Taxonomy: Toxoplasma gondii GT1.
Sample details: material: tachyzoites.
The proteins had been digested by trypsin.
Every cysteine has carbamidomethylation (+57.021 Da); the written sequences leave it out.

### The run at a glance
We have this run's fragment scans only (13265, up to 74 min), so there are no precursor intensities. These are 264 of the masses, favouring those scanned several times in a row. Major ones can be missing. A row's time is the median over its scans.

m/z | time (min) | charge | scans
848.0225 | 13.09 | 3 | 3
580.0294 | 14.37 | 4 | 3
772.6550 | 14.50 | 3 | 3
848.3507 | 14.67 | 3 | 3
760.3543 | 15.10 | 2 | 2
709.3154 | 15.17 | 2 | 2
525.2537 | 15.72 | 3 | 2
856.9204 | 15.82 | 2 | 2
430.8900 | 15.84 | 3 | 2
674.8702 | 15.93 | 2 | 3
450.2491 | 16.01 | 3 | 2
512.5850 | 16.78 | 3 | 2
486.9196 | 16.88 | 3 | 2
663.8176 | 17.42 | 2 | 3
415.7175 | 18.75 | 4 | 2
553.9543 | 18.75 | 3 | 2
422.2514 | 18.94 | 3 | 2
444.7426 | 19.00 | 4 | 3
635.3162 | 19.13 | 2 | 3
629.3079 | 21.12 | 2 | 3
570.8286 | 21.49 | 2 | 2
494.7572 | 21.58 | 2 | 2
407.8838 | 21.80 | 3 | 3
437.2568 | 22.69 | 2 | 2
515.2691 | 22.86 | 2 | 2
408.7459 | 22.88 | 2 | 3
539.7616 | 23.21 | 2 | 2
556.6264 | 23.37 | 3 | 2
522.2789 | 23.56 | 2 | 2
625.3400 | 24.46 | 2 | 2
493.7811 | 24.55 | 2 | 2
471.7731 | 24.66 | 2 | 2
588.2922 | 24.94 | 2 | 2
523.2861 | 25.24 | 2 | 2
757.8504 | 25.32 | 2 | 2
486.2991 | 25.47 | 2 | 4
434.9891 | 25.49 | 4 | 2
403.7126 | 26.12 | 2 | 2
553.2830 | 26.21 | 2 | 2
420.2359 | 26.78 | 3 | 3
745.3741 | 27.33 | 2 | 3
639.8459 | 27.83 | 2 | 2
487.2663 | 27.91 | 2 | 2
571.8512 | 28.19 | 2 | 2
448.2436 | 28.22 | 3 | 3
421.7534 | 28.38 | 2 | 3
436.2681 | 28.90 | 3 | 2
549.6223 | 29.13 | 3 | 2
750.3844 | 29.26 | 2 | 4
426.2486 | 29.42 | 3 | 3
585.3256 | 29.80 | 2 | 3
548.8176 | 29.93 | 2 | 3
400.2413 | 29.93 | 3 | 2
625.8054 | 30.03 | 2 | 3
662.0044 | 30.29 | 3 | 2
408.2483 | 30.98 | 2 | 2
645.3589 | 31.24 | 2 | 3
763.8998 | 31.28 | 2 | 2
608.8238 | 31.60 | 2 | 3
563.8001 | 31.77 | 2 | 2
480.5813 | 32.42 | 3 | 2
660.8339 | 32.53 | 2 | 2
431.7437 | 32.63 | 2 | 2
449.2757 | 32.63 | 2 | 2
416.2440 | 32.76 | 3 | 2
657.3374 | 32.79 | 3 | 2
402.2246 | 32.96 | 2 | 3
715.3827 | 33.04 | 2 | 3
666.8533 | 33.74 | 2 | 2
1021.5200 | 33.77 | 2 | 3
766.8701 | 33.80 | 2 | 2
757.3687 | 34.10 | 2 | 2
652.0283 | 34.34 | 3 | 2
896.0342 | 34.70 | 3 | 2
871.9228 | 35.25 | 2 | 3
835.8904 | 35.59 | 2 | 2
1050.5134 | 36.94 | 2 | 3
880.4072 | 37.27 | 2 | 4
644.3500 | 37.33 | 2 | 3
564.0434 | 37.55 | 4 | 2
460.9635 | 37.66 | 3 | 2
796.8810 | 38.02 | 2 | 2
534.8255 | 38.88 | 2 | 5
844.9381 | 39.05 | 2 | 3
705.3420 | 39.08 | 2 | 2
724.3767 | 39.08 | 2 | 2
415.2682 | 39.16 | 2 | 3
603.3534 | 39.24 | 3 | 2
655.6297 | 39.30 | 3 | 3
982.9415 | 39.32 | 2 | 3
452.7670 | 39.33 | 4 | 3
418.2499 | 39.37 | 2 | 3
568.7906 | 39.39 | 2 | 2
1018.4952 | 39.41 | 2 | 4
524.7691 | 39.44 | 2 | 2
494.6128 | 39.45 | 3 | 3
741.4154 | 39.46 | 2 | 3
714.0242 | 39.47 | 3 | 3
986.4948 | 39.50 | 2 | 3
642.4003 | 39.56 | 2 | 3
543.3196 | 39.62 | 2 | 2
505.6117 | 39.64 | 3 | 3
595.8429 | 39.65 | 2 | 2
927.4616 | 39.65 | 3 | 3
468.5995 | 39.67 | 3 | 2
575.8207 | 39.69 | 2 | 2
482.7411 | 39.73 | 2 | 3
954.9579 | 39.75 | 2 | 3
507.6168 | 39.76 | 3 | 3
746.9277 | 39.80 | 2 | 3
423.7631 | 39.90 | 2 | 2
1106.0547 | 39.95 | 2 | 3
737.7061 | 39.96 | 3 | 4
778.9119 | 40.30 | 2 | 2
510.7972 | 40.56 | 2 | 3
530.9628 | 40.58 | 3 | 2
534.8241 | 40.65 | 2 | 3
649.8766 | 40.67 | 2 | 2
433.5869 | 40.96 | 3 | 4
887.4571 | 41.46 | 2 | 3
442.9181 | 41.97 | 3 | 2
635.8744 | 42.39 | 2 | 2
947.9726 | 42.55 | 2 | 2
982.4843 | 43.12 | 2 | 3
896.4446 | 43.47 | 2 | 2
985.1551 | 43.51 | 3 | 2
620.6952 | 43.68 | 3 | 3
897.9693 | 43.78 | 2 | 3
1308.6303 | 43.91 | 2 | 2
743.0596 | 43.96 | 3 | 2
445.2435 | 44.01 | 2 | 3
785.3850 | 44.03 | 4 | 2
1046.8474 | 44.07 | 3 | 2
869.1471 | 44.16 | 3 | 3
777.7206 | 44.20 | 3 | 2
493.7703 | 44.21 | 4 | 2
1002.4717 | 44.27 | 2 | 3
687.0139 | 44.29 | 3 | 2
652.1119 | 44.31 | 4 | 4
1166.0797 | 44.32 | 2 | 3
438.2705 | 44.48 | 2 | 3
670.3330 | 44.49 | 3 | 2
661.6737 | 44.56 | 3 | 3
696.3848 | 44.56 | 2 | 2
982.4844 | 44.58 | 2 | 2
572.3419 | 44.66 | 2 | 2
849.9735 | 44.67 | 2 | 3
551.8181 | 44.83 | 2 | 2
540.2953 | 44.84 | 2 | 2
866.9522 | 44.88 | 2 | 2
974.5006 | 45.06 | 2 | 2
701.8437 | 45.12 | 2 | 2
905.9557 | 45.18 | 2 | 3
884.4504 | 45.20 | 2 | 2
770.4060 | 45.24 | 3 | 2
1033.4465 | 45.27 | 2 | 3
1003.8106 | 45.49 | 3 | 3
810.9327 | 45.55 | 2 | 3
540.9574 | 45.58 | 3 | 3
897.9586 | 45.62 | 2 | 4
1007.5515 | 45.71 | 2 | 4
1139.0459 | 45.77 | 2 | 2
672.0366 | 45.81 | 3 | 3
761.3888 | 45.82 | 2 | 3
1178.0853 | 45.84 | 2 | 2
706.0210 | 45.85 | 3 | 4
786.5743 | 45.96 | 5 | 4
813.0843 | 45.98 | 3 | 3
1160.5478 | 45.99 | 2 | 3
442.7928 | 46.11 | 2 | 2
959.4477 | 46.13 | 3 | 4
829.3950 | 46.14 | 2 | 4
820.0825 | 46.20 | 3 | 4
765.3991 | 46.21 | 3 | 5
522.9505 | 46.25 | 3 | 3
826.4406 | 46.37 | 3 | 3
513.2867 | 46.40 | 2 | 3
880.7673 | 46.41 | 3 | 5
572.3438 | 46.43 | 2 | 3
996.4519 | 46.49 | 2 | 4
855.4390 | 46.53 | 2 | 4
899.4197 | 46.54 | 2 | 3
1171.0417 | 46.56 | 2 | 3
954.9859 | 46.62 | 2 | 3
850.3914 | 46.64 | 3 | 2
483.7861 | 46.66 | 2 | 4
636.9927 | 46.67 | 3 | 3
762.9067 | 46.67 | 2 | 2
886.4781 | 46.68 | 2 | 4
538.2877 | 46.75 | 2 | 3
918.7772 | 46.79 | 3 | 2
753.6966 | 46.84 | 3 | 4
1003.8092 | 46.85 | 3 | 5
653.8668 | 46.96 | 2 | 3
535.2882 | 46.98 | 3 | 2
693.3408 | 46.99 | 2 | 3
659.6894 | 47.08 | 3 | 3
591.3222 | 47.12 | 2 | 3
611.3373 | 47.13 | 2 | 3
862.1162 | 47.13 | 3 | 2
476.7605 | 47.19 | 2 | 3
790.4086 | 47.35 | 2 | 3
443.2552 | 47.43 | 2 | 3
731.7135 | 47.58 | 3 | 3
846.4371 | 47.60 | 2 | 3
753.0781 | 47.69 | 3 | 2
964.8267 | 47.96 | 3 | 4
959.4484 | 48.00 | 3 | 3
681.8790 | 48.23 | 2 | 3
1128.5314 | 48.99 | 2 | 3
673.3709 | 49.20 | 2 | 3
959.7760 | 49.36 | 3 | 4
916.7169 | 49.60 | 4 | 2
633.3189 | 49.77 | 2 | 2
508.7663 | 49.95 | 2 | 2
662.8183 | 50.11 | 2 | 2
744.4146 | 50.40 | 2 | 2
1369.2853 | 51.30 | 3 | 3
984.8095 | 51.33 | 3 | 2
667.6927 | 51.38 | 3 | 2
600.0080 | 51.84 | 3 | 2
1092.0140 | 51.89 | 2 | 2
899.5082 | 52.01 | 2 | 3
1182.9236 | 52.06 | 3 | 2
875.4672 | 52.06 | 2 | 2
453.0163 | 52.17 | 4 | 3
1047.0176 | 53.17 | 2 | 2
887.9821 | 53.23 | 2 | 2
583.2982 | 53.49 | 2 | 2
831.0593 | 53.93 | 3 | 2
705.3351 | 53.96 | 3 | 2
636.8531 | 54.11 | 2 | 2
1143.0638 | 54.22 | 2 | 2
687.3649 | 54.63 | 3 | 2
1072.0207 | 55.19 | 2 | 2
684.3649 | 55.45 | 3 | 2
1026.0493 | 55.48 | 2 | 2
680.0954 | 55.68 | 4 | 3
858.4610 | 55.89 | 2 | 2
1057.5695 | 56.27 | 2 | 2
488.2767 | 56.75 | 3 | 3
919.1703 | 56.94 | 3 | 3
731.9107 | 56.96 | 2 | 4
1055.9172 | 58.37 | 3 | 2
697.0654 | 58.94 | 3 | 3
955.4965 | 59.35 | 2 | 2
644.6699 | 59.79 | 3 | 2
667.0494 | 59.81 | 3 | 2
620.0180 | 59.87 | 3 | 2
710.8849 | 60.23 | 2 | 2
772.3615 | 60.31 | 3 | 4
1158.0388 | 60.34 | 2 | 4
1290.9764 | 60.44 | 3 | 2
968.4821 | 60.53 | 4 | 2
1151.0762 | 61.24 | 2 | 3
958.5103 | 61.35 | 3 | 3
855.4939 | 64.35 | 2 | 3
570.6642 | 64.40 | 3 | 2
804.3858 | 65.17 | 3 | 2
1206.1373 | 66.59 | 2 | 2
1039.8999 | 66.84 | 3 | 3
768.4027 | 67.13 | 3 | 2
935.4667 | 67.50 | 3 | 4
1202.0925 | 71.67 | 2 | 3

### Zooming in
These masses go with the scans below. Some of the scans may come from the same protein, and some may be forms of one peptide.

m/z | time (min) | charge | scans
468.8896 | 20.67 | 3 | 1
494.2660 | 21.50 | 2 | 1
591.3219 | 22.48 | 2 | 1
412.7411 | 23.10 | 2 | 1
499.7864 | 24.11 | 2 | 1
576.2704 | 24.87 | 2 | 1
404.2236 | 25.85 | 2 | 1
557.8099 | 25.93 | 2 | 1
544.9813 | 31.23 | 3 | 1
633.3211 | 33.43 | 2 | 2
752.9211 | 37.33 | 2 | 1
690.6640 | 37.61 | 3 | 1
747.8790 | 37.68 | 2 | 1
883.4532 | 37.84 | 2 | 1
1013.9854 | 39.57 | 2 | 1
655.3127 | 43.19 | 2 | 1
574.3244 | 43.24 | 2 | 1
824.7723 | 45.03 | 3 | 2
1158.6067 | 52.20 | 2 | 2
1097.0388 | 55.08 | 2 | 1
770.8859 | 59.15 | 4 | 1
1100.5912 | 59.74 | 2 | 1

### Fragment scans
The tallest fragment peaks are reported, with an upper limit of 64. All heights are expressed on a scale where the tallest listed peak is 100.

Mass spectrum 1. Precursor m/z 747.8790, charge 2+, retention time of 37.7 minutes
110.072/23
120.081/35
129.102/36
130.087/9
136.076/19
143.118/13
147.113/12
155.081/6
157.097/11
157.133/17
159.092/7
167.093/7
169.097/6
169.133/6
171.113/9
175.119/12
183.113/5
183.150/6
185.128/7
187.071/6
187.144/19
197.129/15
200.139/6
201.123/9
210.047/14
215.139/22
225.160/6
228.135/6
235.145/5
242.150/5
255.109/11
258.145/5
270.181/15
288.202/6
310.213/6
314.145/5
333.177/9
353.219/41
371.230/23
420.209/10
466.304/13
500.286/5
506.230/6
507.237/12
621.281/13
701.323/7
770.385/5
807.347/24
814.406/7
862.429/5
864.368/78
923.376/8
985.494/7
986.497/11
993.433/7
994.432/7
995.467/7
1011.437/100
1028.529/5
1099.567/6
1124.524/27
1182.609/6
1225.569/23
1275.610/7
Best candidate: GVITLFGGENSSGEK
Estimated confidence: near certain
Protein: Kelch repeat-containing protein (TGGT1_321420, A0A125YHQ0)
Fragment assignments: immonium F = 120.08 | a2 = 129.10 | y1-NH3 = 130.09 | y1 = 147.11 | b2 = 157.10 | internal GE = 187.07 | internal IT-CO = 187.14 | internal IT-H2O = 197.13 | internal IT = 215.14 | y2-H2O = 258.15 | b3 = 270.18 | y3 = 333.18 | b4-H2O = 353.22 | b4 = 371.23 | y4 = 420.21 | b5-H2O = 466.30 | y5 = 507.24 | y6 = 621.28 | y8 = 807.35 | y9 = 864.37 | y10-H2O = 993.43 | y10-H2O iso1 = 994.43 | y10 = 1011.44 | y11 = 1124.52 | y12 = 1225.57

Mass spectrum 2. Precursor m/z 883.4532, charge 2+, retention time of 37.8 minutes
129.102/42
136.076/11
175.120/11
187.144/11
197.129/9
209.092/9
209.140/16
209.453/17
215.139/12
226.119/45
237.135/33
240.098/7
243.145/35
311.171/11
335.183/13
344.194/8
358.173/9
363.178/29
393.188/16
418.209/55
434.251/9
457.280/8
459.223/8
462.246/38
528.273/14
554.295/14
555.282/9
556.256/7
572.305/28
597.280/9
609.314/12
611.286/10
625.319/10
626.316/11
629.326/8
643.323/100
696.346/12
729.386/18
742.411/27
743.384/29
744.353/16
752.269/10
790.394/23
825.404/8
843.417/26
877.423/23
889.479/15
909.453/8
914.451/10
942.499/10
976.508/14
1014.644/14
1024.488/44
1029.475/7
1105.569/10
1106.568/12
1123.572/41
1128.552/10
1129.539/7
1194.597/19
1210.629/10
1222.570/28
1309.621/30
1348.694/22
Best candidate: LTNKDAVFSFPQHVY
Estimated confidence: near certain
Protein: 40S ribosomal protein S7 (TGGT1_239100, A0A125YZ18)
Fragment assignments: immonium Y = 136.08 | a2 = 187.14 | b2-H2O = 197.13 | internal HV-CO = 209.14 | b2 = 215.14 | internal PQ = 226.12 | internal HV = 237.14 | internal NK = 243.15 | b3-H2O = 311.17 | internal TNK = 344.19 | internal NKD = 358.17 | internal PQH = 363.18 | y3 = 418.21 | b4 = 457.28 | internal TNKD = 459.22 | internal PQHV = 462.25 | b5-H2O = 554.30 | b5-NH3 = 555.28 | b5 = 572.31 | b6-NH3 = 626.32 | y5 = 643.32 | b7 = 742.41 | b13(2+) = 743.38 | y6 = 790.39 | y7 = 877.42 | b8 = 889.48 | b9 = 976.51 | y8 = 1024.49 | b10-H2O = 1105.57 | b10-H2O iso1 = 1106.57 | b10 = 1123.57 | y10 = 1194.60 | y11 = 1309.62 | b12 = 1348.69

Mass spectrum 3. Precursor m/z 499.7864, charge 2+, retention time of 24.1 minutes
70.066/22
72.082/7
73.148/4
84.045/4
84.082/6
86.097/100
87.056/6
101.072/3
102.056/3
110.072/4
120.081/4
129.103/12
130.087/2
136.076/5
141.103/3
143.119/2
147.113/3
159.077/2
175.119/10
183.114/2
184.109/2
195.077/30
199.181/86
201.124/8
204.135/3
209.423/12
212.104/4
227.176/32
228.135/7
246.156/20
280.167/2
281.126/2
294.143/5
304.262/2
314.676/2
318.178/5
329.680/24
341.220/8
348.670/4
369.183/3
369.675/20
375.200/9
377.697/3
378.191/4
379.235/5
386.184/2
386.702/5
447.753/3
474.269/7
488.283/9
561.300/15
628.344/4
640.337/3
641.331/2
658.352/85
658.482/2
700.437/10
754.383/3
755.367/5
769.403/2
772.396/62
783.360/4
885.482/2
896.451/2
Best candidate: LINPSVEAR
Estimated confidence: near certain
Protein: ROP7_2 (rop7_2, Q1JTG7)
Fragment assignments: immonium P = 70.07 | immonium V = 72.08 | immonium E-H2O = 84.05 | immonium L/I = 86.10 | immonium N = 87.06 | immonium E = 102.06 | y1 = 175.12 | internal NP-CO = 184.11 | a2 = 199.18 | internal NP = 212.10 | b2 = 227.18 | internal IN = 228.14 | y2 = 246.16 | y6(2+) = 329.68 | b3 = 341.22 | y3 = 375.20 | y7-H2O(2+) = 377.70 | y7-NH3(2+) = 378.19 | y7(2+) = 386.70 | y4 = 474.27 | y5 = 561.30 | y6-H2O = 640.34 | y6-NH3 = 641.33 | y6 = 658.35 | y7-H2O = 754.38 | y7-NH3 = 755.37 | y7 = 772.40 | y8 = 885.48

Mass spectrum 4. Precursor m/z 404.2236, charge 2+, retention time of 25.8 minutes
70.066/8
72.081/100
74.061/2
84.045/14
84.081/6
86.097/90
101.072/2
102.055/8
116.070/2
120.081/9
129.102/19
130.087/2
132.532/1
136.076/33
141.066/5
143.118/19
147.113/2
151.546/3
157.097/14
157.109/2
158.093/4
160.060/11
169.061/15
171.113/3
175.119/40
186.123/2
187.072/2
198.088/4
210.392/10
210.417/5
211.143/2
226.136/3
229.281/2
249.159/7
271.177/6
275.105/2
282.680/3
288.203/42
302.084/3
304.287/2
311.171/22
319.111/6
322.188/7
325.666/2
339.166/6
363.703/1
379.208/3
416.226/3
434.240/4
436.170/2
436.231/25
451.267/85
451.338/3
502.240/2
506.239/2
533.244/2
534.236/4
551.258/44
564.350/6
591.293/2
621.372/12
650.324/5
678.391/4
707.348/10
Best candidate: EGGLYLR
Estimated confidence: near certain
Protein: ROP7_2 (rop7_2, Q1JTG7)
Fragment assignments: immonium E-H2O = 84.05 | immonium L/I = 86.10 | a1 = 102.06 | immonium Y = 136.08 | internal GL-CO = 143.12 | y1-H2O = 157.11 | y1-NH3 = 158.09 | b2-H2O = 169.06 | internal GL = 171.11 | y1 = 175.12 | b2 = 187.07 | y2-NH3 = 271.18 | y4(2+) = 282.68 | y2 = 288.20 | b4-H2O = 339.17 | y3-NH3 = 434.24 | y3 = 451.27 | y4 = 564.35 | y5 = 621.37 | y6 = 678.39

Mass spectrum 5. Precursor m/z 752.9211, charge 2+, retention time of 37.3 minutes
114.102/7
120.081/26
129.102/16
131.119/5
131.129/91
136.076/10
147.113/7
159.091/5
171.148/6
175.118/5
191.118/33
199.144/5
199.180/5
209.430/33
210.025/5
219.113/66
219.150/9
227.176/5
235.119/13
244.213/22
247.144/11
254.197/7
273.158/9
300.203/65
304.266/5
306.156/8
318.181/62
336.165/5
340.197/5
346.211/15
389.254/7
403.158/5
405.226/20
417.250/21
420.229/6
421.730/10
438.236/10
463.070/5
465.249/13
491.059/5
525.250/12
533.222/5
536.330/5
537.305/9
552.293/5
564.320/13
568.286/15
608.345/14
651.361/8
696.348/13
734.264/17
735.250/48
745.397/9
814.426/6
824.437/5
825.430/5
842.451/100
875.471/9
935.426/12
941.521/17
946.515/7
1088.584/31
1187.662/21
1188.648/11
Best candidate: AFVVFVPHAVYQK
Estimated confidence: near certain
Protein: 40S ribosomal protein S7 (TGGT1_239100, A0A125YZ18)
Fragment assignments: immonium F = 120.08 | y1-H2O = 129.10 | immonium Y = 136.08 | y1 = 147.11 | internal VV-CO = 171.15 | a2 = 191.12 | internal VV = 199.14 | b2 = 219.11 | internal FV-CO = 219.15 | internal PH = 235.12 | internal FV = 247.14 | internal PHA = 306.16 | b3 = 318.18 | internal FVV = 346.21 | a4 = 389.25 | internal VPHA = 405.23 | b4 = 417.25 | y7(2+) = 421.73 | y3 = 438.24 | y4 = 537.31 | b5 = 564.32 | internal PHAVY = 568.29 | y5 = 608.35 | internal PHAVYQ = 696.35 | y6 = 745.40 | y7-NH3 = 825.43 | y7 = 842.45 | y8 = 941.52 | y9 = 1088.58 | y10 = 1187.66

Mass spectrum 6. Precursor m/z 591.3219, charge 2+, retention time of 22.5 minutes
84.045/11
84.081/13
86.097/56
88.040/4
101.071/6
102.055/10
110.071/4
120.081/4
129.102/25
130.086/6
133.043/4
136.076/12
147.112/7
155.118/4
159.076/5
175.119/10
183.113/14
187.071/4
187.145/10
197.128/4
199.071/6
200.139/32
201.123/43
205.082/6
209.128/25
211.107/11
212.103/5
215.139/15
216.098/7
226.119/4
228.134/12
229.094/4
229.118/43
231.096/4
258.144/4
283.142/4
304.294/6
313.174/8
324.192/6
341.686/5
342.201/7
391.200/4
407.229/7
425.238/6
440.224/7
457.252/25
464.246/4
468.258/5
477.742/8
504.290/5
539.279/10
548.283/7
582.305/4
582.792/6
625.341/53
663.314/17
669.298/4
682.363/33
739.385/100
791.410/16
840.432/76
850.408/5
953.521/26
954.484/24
Best candidate: EVLTGGPAPNAR
Estimated confidence: near certain
Protein: Kelch repeat-containing protein (TGGT1_321420, A0A125YHQ0)
Fragment assignments: immonium E-H2O = 84.05 | immonium L/I = 86.10 | a1 = 102.06 | internal TG = 159.08 | y1 = 175.12 | internal LT-CO = 187.15 | internal LT-H2O = 197.13 | a2 = 201.12 | b2-H2O = 211.11 | internal PN = 212.10 | internal LT = 215.14 | internal TGG = 216.10 | internal GPA = 226.12 | b2 = 229.12 | internal APN = 283.14 | y6(2+) = 313.17 | b3-H2O = 324.19 | y7(2+) = 341.69 | b3 = 342.20 | b4-H2O = 425.24 | y4-NH3 = 440.22 | y4 = 457.25 | y10-H2O(2+) = 468.26 | b6-H2O = 539.28 | y6 = 625.34 | y7 = 682.36 | y8 = 739.39 | y9 = 840.43 | y10 = 953.52
Probable co-eluting peptide: NLYKDLCQK (2+), giving y1 = 147.11 | b2 = 228.13 | b3 = 391.20 | y4 = 548.28 | y5 = 663.31 | y6 = 791.41

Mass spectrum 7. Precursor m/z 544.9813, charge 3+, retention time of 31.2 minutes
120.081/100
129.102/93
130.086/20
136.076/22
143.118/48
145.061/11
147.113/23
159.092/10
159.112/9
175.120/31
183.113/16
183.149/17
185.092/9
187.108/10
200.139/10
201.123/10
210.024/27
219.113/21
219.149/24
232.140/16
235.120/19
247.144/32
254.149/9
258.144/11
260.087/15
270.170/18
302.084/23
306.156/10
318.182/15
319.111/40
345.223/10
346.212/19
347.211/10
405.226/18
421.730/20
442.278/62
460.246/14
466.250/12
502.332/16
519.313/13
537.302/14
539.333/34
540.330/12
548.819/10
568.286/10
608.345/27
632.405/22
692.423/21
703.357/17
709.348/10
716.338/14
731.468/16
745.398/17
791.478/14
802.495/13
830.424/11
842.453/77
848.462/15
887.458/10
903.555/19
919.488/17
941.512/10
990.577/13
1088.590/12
Relative to scan 5, the neutral mass is about 128.09 Da heavier. Recurring here: scan 5's y1, y4, y5, y6, y7, y7(2+), y8 and y9. Moved by the same mass: that scan's b2 to 347.21 (b3 here).
Best candidate: KAFVVFVPHAVYQK
Estimated confidence: near certain
Protein: 40S ribosomal protein S7 (TGGT1_239100, A0A125YZ18)
Fragment assignments: immonium F = 120.08 | y1-H2O = 129.10 | y1-NH3 = 130.09 | immonium Y = 136.08 | y1 = 147.11 | b2-NH3 = 183.11 | b2 = 200.14 | y2-NH3 = 258.14 | internal PHA = 306.16 | internal AFV = 318.18 | internal FVV = 346.21 | b3 = 347.21 | internal VPHA = 405.23 | y7(2+) = 421.73 | y4 = 537.30 | b10(2+) = 548.82 | internal PHAVY = 568.29 | y5 = 608.35 | y6 = 745.40 | b7 = 791.48 | y7 = 842.45 | y8 = 941.51 | y9 = 1088.59

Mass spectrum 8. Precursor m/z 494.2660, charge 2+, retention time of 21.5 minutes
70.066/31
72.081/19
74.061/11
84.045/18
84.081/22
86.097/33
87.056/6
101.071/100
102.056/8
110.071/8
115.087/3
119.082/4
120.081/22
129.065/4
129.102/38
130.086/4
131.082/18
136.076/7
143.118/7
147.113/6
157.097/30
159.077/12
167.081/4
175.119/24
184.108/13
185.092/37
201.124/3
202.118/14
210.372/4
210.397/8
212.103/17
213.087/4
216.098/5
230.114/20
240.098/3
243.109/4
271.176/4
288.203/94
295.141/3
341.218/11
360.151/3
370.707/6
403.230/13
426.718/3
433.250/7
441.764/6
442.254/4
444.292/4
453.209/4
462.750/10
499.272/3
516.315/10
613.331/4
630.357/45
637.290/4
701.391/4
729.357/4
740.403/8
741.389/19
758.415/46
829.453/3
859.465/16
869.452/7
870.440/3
Best candidate: SAGAAADGVLR
Estimated confidence: very likely
Next best: LDGAVQDLR as its M+1 isotope - long shot
More than one sequence is compatible with the scan.
Protein: Hydrolase alpha/beta fold protein (TGGT1_234350, S7UWC0)
Fragment assignments for the leading candidate: immonium V = 72.08 | immonium L/I = 86.10 | a2 = 131.08 | b2 = 159.08 | y1 = 175.12 | b3 = 216.10 | y2-NH3 = 271.18 | y2 = 288.20 | y4 = 444.29 | y6-NH3 = 613.33 | y6 = 630.36 | y7 = 701.39 | y9 = 829.45

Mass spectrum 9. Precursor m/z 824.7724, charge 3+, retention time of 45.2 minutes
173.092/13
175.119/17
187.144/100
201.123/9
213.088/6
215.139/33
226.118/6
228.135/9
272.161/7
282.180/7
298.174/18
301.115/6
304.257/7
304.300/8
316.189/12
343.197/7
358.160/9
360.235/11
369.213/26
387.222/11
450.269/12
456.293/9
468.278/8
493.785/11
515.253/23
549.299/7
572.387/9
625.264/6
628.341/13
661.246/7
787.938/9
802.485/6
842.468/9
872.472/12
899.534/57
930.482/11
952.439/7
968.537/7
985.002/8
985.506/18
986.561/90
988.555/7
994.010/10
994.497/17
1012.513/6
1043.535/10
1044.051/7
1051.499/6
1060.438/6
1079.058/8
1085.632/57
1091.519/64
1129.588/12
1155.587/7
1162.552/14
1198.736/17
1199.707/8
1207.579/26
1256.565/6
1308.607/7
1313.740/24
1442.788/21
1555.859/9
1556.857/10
Best candidate: TLTAVQDGMLEDIVSPTEIVGKR
Estimated confidence: near certain
Protein: 40S ribosomal protein S7 (TGGT1_239100, A0A125YZ18)
Fragment assignments: internal TA = 173.09 | y1 = 175.12 | a2 = 187.14 | b2 = 215.14 | internal VQ = 228.14 | internal TAV = 272.16 | b3-H2O = 298.17 | internal QDG = 301.12 | b3 = 316.19 | internal LED = 358.16 | y3 = 360.24 | b4-H2O = 369.21 | b4 = 387.22 | y8(2+) = 450.27 | b5-H2O = 468.28 | y9(2+) = 493.79 | y5 = 572.39 | y7 = 802.49 | y16(2+) = 872.47 | y8 = 899.53 | y18-H2O(2+) = 985.00 | y18-NH3(2+) = 985.51 | y9 = 986.56 | y18(2+) = 994.01 | b10-H2O = 1012.51 | y19(2+) = 1043.54 | y20(2+) = 1079.06 | y10 = 1085.63 | y21(2+) = 1129.59 | y12 = 1313.74 | y13 = 1442.79 | y14 = 1555.86 | y14 iso1 = 1556.86

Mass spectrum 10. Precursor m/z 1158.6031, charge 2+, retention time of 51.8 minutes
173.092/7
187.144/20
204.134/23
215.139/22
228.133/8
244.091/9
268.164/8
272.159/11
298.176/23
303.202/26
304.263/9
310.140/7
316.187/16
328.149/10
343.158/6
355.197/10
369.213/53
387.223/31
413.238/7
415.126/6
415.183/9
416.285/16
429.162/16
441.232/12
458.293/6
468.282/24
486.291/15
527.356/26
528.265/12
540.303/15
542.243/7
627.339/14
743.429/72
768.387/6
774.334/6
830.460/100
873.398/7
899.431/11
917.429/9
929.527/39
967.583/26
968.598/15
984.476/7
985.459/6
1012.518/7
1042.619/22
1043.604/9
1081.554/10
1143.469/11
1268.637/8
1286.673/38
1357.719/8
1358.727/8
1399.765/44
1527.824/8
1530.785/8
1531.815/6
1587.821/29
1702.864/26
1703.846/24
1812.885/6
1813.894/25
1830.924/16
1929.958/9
Relative to scan 9, the neutral mass is about 156.10 Da lighter. Recurring here: scan 9's b2, b3 and b4. Moved by the same mass: scan 9's y3 to 204.13 (y2 here), y5 to 416.29 (y4 here), y8 to 743.43 (y7 here), y9 to 830.46 (y8 here), y10 to 929.53 (y9 here).
Best candidate: TLTAVQDGMLEDIVSPTEIVGK
Estimated confidence: near certain
Protein: 40S ribosomal protein S7 (TGGT1_239100, A0A125YZ18)
Fragment assignments: internal TA = 173.09 | a2 = 187.14 | y2 = 204.13 | b2 = 215.14 | internal VQ = 228.13 | internal QD = 244.09 | internal TAV = 272.16 | b3-H2O = 298.18 | y3 = 303.20 | internal PTE-H2O = 310.14 | b3 = 316.19 | internal PTE = 328.15 | internal VQD = 343.16 | b4-H2O = 369.21 | b4 = 387.22 | internal SPTE = 415.18 | y4 = 416.29 | internal PTEI = 441.23 | a5 = 458.29 | b5-H2O = 468.28 | b5 = 486.29 | internal PTEIV = 540.30 | y7 = 743.43 | b8-H2O = 768.39 | y8 = 830.46 | b9-H2O = 899.43 | b9 = 917.43 | y9 = 929.53 | b10-H2O = 1012.52 | y10 = 1042.62 | y12 = 1286.67 | y13 = 1399.77 | y14 = 1530.79 | y15 = 1587.82 | y16 = 1702.86 | y17-H2O = 1812.89 | y17-NH3 = 1813.89 | y17 = 1830.92 | y18 = 1929.96

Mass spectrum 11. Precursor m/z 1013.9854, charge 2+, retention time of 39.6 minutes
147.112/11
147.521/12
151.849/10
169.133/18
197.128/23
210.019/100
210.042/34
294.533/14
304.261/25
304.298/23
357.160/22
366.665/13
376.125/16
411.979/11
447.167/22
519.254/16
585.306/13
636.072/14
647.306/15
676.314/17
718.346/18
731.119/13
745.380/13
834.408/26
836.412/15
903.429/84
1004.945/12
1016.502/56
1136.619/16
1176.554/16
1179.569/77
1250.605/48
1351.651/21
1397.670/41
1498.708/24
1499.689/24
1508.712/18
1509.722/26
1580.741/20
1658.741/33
Best candidate: ATPVCTFAYLGQAQTENR
Estimated confidence: near certain
Protein: Kelch repeat-containing protein (TGGT1_321420, A0A125YHQ0)
Fragment assignments: internal PV-CO = 169.13 | internal PV = 197.13 | y4 = 519.25 | y5 = 647.31 | y6 = 718.35 | y8 = 903.43 | y9 = 1016.50 | y10 = 1179.57 | y11 = 1250.61 | y12 = 1397.67 | y13 = 1498.71 | b14 = 1508.71 | b14 iso1 = 1509.72 | y14 = 1658.74

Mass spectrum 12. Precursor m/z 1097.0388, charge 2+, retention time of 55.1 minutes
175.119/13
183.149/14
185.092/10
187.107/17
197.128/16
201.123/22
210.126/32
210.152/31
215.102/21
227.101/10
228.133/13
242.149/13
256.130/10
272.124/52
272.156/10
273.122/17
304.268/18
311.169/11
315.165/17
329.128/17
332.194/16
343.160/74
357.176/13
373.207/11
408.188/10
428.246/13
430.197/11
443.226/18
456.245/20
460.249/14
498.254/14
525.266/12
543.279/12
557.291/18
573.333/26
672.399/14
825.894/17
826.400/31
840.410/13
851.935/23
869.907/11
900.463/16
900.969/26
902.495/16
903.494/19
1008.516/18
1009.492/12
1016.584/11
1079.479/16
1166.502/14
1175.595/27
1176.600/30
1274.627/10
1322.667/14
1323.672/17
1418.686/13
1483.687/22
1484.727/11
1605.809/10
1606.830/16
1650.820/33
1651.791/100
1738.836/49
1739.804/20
Best candidate: DVGALSPACFCLTEVLQNAK
Estimated confidence: near certain
Protein: Kelch repeat-containing protein (TGGT1_321420, A0A125YHQ0)
Fragment assignments: a2 = 187.11 | y2-NH3 = 201.12 | b2 = 215.10 | internal VGA = 228.13 | internal GAL = 242.15 | internal SPA = 256.13 | b3 = 272.12 | y3-NH3 = 315.17 | internal PAC = 329.13 | y3 = 332.19 | b4 = 343.16 | a5 = 428.25 | y4-NH3 = 443.23 | b5 = 456.25 | y4 = 460.25 | b6-H2O = 525.27 | b6 = 543.28 | y5 = 573.33 | y6 = 672.40 | y14(2+) = 825.89 | y14(2+) iso1 = 826.40 | y8 = 902.50 | y10 = 1175.60 | y10 iso1 = 1176.60 | y11 = 1322.67 | y11 iso1 = 1323.67 | y14 = 1650.82

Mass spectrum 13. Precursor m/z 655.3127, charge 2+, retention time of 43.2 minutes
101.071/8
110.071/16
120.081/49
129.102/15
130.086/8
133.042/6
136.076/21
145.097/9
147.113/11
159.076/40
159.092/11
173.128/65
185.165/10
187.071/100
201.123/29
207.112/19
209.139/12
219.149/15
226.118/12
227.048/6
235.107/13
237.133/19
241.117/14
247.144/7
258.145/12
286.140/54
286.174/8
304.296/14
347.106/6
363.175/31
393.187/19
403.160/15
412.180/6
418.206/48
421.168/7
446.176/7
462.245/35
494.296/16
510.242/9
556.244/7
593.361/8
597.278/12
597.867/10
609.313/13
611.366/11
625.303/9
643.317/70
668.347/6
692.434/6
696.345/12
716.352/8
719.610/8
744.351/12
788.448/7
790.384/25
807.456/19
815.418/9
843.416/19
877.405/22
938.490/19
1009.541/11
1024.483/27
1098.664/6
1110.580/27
Against scan 2, this peptide measures about 456.28 Da lighter. Recurring here: scan 2's y3, y5, y6 and y8.
Best candidate: DAVFSFPQHVY
Estimated confidence: near certain
Protein: 40S ribosomal protein S7 (TGGT1_239100, A0A125YZ18)
Fragment assignments: immonium Q = 101.07 | immonium H = 110.07 | immonium F = 120.08 | immonium Y = 136.08 | a2 = 159.08 | b2 = 187.07 | internal FS-CO = 207.11 | internal HV-CO = 209.14 | internal VF-CO = 219.15 | internal PQ = 226.12 | internal FS = 235.11 | internal HV = 237.13 | internal VF = 247.14 | a3 = 258.15 | b3 = 286.14 | internal PQH = 363.18 | y3 = 418.21 | internal PQHV = 462.25 | internal FPQH = 510.24 | y5 = 643.32 | y6 = 790.38 | y8 = 1024.48

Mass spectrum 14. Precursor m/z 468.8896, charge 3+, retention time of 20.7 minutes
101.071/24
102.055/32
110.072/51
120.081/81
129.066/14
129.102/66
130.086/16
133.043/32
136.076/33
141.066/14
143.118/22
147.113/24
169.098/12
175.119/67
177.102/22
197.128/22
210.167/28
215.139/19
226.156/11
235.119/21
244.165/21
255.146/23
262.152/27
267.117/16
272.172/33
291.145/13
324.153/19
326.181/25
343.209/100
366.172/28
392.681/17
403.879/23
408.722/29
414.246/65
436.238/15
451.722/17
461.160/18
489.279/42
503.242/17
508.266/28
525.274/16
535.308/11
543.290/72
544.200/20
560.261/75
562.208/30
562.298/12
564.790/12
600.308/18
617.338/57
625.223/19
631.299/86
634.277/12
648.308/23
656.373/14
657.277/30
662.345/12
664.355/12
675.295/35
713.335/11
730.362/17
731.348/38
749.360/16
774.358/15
Best candidate: CYHTLVAGCPAR
Estimated confidence: near certain
Protein: Kelch repeat-containing protein (TGGT1_321420, A0A125YHQ0)
Fragment assignments: immonium H = 110.07 | a1 = 133.04 | immonium Y = 136.08 | y1 = 175.12 | y3-NH3 = 326.18 | y3 = 343.21 | b3 = 461.16 | y4 = 503.24 | b4-H2O = 544.20 | y5 = 560.26 | b4 = 562.21 | y6 = 631.30 | b5-H2O = 657.28 | b5 = 675.30 | y7-NH3 = 713.34 | y7 = 730.36 | b6 = 774.36

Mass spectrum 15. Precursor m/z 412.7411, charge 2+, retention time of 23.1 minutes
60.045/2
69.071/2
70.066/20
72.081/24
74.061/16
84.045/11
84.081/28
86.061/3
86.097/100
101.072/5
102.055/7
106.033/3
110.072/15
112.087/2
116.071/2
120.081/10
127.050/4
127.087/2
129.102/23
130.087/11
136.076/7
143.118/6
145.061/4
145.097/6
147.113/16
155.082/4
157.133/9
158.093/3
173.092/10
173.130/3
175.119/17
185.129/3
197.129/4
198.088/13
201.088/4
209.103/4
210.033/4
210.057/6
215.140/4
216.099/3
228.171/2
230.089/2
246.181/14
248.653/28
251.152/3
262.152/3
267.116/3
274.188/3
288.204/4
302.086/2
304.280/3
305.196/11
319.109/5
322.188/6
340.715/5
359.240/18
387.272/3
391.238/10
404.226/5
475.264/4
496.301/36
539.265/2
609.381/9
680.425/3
Best candidate: no peptide assigned

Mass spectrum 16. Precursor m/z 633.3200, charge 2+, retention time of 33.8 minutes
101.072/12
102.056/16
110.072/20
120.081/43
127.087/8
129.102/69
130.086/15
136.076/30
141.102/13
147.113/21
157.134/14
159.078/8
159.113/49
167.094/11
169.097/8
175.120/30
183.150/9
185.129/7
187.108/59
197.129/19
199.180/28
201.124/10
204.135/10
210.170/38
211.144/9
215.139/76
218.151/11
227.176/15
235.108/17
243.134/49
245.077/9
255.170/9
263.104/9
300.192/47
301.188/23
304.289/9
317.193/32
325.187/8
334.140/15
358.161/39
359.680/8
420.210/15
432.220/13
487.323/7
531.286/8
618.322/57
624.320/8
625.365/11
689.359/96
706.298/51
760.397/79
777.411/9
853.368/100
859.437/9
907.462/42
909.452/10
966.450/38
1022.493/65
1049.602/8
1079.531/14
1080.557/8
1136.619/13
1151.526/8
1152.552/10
Best candidate: SVIIFGNDSDAK
Estimated confidence: near certain
Protein: Kelch repeat-containing protein (TGGT1_321420, A0A125YHQ0)
Fragment assignments: immonium F = 120.08 | y1-H2O = 129.10 | y1-NH3 = 130.09 | y1 = 147.11 | a2 = 159.11 | b2-H2O = 169.10 | b2 = 187.11 | y2-NH3 = 201.12 | y2 = 218.15 | b3 = 300.19 | y4 = 420.21 | parent-H2O(2+) = 624.32 | y7 = 706.30 | y8 = 853.37 | y9 = 966.45 | y10 = 1079.53

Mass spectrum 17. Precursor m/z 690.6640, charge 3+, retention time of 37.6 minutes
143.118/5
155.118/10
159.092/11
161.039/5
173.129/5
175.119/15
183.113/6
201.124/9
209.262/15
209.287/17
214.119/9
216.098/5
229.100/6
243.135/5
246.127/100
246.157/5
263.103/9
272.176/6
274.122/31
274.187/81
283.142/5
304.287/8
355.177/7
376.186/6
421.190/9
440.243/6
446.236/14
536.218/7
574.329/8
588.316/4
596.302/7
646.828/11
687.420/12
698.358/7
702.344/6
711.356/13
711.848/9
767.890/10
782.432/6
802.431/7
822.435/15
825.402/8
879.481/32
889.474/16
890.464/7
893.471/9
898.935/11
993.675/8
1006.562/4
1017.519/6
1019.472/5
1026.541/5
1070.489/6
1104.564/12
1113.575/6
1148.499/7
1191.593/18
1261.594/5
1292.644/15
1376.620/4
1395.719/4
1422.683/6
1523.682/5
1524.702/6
Best candidate: CLFDIETSSQSDLKGDVR
Estimated confidence: near certain
Protein: 40S ribosomal protein S7 (TGGT1_239100, A0A125YZ18)
Fragment assignments: y1 = 175.12 | internal SQ = 216.10 | internal IE = 243.14 | a2 = 246.13 | internal FD = 263.10 | b2 = 274.12 | y2 = 274.19 | internal LFD = 376.19 | b3 = 421.19 | y4 = 446.24 | b4 = 536.22 | y5 = 574.33 | y11(2+) = 596.30 | y12(2+) = 646.83 | y6 = 687.42 | y13-H2O(2+) = 702.34 | y14(2+) = 767.89 | y15(2+) = 825.40 | y8 = 889.47 | y16(2+) = 898.94 | y10 = 1104.56 | y11 = 1191.59 | y12 = 1292.64

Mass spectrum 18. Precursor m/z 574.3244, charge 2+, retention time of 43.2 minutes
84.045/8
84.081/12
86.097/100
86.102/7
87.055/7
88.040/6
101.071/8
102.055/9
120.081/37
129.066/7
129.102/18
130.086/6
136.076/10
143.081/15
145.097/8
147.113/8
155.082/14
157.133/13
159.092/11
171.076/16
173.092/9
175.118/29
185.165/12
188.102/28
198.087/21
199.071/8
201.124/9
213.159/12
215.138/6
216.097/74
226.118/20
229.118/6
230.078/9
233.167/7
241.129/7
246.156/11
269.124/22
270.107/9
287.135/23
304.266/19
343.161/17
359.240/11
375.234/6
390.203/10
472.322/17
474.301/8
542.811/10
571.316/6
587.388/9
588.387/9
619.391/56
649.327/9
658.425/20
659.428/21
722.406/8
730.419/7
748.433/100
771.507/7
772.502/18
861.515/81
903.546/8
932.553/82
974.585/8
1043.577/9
Best candidate: NTAIEFLLAR
Estimated confidence: near certain
Protein: Cullin family protein (TGGT1_289310, S7UQH0)
Fragment assignments: immonium E-H2O = 84.05 | immonium L/I = 86.10 | a1 = 87.06 | immonium E = 102.06 | immonium F = 120.08 | internal TA-CO = 145.10 | internal TA-H2O = 155.08 | internal TA = 173.09 | y1 = 175.12 | a2 = 188.10 | b2-H2O = 198.09 | b2-NH3 = 199.07 | b2 = 216.10 | y2 = 246.16 | b3-H2O = 269.12 | b3-NH3 = 270.11 | b3 = 287.14 | y3 = 359.24 | internal IEF = 390.20 | y4 = 472.32 | y5 = 619.39 | y6-H2O = 730.42 | y6 = 748.43 | y7 = 861.52 | y8 = 932.55

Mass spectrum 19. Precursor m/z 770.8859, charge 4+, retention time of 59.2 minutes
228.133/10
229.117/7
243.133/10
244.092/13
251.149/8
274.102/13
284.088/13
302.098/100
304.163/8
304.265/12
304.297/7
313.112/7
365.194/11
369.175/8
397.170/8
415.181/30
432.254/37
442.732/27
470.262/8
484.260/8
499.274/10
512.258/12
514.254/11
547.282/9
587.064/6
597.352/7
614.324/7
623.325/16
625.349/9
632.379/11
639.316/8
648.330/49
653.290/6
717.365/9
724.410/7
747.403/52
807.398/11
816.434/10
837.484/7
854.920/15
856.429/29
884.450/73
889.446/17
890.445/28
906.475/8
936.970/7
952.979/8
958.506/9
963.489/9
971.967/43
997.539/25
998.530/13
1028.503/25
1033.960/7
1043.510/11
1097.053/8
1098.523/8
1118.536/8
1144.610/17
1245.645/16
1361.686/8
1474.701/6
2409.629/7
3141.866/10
Best candidate: DGEIVFGVAHIYASFNDTFIHVTDLSGR
Estimated confidence: near certain
Protein: Ribosomal protein RPS14 (TGGT1_263700, S7W6D1)
Fragment assignments: internal GVA = 228.13 | internal DL = 229.12 | internal EI = 243.13 | internal HI = 251.15 | a3 = 274.10 | b3-H2O = 284.09 | b3 = 302.10 | internal VFG = 304.16 | y7-H2O(2+) = 365.19 | b4-H2O = 397.17 | b4 = 415.18 | y4 = 432.25 | y8(2+) = 442.73 | y9(2+) = 499.27 | b5 = 514.25 | y5 = 547.28 | y11-H2O(2+) = 614.32 | y11(2+) = 623.33 | y6 = 648.33 | y7 = 747.40 | y22(3+) = 807.40 | y15(2+) = 854.92 | y23(3+) = 856.43 | y8 = 884.45 | y24(3+) = 889.45 | y16(2+) = 890.45 | y17(2+) = 971.97 | y9 = 997.54 | y18(2+) = 1028.50 | b19-NH3(2+) = 1033.96 | y19(2+) = 1097.05 | y10 = 1144.61 | y11 = 1245.65 | y13 = 1474.70

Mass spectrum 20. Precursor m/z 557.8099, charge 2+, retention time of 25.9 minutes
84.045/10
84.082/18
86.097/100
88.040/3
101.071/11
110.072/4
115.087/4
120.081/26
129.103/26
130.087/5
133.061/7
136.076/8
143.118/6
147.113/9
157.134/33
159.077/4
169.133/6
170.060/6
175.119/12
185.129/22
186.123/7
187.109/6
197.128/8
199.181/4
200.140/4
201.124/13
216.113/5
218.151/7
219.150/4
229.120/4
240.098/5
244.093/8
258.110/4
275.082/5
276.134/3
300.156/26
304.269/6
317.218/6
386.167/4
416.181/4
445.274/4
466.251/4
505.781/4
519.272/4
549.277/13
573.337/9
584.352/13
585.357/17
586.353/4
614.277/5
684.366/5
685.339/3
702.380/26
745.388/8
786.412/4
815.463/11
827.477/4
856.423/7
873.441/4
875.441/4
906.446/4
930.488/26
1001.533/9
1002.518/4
Best candidate: LADIEQQVAK
Estimated confidence: near certain
Protein: Kelch repeat-containing protein (TGGT1_321420, A0A125YHQ0)
Fragment assignments: immonium E-H2O = 84.05 | immonium K-NH3 = 84.08 | immonium L/I = 86.10 | immonium D = 88.04 | immonium Q = 101.07 | y1-H2O = 129.10 | y1-NH3 = 130.09 | y1 = 147.11 | a2 = 157.13 | b2 = 185.13 | y2-H2O = 200.14 | y2-NH3 = 201.12 | y2 = 218.15 | internal DI = 229.12 | internal EQ-H2O = 240.10 | internal EQ = 258.11 | b3 = 300.16 | y3 = 317.22 | internal EQQ = 386.17 | y4 = 445.27 | y5 = 573.34 | y6-H2O = 684.37 | y6 = 702.38 | y7 = 815.46 | y8 = 930.49 | y9 = 1001.53

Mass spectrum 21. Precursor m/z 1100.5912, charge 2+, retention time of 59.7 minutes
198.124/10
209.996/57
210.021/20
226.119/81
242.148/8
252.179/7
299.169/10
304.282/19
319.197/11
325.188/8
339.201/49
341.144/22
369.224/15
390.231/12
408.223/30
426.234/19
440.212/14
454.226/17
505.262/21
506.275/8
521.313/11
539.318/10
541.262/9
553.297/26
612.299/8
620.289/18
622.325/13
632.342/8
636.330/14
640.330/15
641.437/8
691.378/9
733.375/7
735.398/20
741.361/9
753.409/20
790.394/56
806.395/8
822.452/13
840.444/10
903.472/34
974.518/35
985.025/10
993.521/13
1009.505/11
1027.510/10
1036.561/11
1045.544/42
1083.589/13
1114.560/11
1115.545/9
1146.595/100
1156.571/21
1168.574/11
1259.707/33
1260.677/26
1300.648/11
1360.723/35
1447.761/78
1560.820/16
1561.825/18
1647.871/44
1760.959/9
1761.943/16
Best candidate: VDPQLSLSTITAALGLDDATAK
Estimated confidence: near certain
Protein: Cullin family protein (TGGT1_289310, S7UQH0)
Fragment assignments: internal PQ-CO = 198.12 | internal PQ = 226.12 | internal QL = 242.15 | y3 = 319.20 | internal PQL = 339.20 | internal DPQ = 341.14 | y4 = 390.23 | internal PQLS = 426.23 | b4 = 440.21 | internal DPQL = 454.23 | y5 = 505.26 | internal PQLSL = 539.32 | b5 = 553.30 | y6 = 620.29 | b6-H2O = 622.33 | b6 = 640.33 | y7 = 733.38 | b7-H2O = 735.40 | b7 = 753.41 | y8 = 790.39 | b8 = 840.44 | y9 = 903.47 | y10 = 974.52 | y20-NH3(2+) = 985.03 | b10-H2O = 1036.56 | y11 = 1045.54 | y12 = 1146.60 | y13 = 1259.71 | y14 = 1360.72 | y15 = 1447.76 | y16 = 1560.82 | y16 iso1 = 1561.83 | y17 = 1647.87 | y18 = 1760.96

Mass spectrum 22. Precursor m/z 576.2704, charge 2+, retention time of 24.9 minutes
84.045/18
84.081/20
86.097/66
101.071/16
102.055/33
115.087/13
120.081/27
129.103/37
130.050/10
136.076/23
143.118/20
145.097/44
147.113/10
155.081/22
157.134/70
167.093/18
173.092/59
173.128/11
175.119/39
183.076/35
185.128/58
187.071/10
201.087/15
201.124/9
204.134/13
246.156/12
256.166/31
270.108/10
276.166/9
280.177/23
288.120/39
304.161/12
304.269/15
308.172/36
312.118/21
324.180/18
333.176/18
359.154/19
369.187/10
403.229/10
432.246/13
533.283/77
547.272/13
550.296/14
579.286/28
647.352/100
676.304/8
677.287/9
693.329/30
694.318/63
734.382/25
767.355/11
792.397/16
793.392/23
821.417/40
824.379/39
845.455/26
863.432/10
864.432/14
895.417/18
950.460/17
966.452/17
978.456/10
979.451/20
Best candidate: TADAVN[Deamidated]GFEAR
Estimated confidence: near certain
Protein: Kelch repeat-containing protein (TGGT1_321420, A0A125YHQ0)
Fragment assignments: immonium E-H2O = 84.05 | immonium E = 102.06 | immonium F = 120.08 | a2 = 145.10 | b2-H2O = 155.08 | b2 = 173.09 | y1 = 175.12 | y2 = 246.16 | b3-H2O = 270.11 | b3 = 288.12 | b4 = 359.15 | y5 = 579.29 | y6-H2O = 676.30 | y6-NH3 = 677.29 | y6 = 694.32 | y7 = 793.39 | y8 = 864.43 | y9 = 979.45

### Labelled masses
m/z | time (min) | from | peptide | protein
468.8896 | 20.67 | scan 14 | CYHTLVAGCPAR | Kelch repeat-containing protein (A0A125YHQ0)
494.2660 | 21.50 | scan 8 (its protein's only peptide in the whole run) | SAGAAADGVLR | Hydrolase alpha/beta fold protein (S7UWC0) (rests on one peptide)
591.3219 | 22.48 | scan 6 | EVLTGGPAPNAR | Kelch repeat-containing protein (A0A125YHQ0)
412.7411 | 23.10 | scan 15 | unassigned | -
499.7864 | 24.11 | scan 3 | LINPSVEAR | ROP7_2 (Q1JTG7)
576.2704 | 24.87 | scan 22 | TADAVN[Deamidated]GFEAR | Kelch repeat-containing protein (A0A125YHQ0)
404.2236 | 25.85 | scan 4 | EGGLYLR | ROP7_2 (Q1JTG7)
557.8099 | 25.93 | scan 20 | LADIEQQVAK | Kelch repeat-containing protein (A0A125YHQ0)
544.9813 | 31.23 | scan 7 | KAFVVFVPHAVYQK | 40S ribosomal protein S7 (A0A125YZ18)
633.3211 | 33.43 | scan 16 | SVIIFGNDSDAK | Kelch repeat-containing protein (A0A125YHQ0)
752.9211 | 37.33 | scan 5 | AFVVFVPHAVYQK | 40S ribosomal protein S7 (A0A125YZ18)
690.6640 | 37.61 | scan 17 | CLFDIETSSQSDLKGDVR | 40S ribosomal protein S7 (A0A125YZ18)
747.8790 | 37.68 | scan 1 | GVITLFGGENSSGEK | Kelch repeat-containing protein (A0A125YHQ0)
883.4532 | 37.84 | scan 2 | LTNKDAVFSFPQHVY | 40S ribosomal protein S7 (A0A125YZ18)
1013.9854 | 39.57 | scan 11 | ATPVCTFAYLGQAQTENR | Kelch repeat-containing protein (A0A125YHQ0)
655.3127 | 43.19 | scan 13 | DAVFSFPQHVY | 40S ribosomal protein S7 (A0A125YZ18)
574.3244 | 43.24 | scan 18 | NTAIEFLLAR | Cullin family protein (S7UQH0)
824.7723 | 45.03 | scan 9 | TLTAVQDGMLEDIVSPTEIVGKR | 40S ribosomal protein S7 (A0A125YZ18)
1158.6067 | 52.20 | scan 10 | TLTAVQDGMLEDIVSPTEIVGK | 40S ribosomal protein S7 (A0A125YZ18)
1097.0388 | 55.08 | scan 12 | DVGALSPACFCLTEVLQNAK | Kelch repeat-containing protein (A0A125YHQ0)
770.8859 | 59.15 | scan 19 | DGEIVFGVAHIYASFNDTFIHVTDLSGR | Ribosomal protein RPS14 (S7W6D1)
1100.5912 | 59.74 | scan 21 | VDPQLSLSTITAALGLDDATAK | Cullin family protein (S7UQH0)

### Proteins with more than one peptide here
- Scans 1, 6, 11, 12, 14, 16, 20 and 22: 8 peptides of Kelch repeat-containing protein (TGGT1_321420, A0A125YHQ0). These scans cover residues 40-59, 145-159, 175-186, 241-252, 370-381, 391-408, 442-451 and 486-496 of its 554 residues.
- Scans 2, 5, 7, 9, 10, 13 and 17: 7 peptides of 40S ribosomal protein S7 (TGGT1_239100, A0A125YZ18). These scans cover residues 26-43, 61-74, 121-143 and 182-196 of its 196 residues.
- Scans 3 and 4: 2 peptides of ROP7_2 (rop7_2, Q1JTG7). These scans cover residues 423-429 and 523-531 of its 575 residues.
- Scans 18 and 21: 2 peptides of Cullin family protein (TGGT1_289310, S7UQH0). These scans cover residues 327-336 and 772-793 of its 916 residues.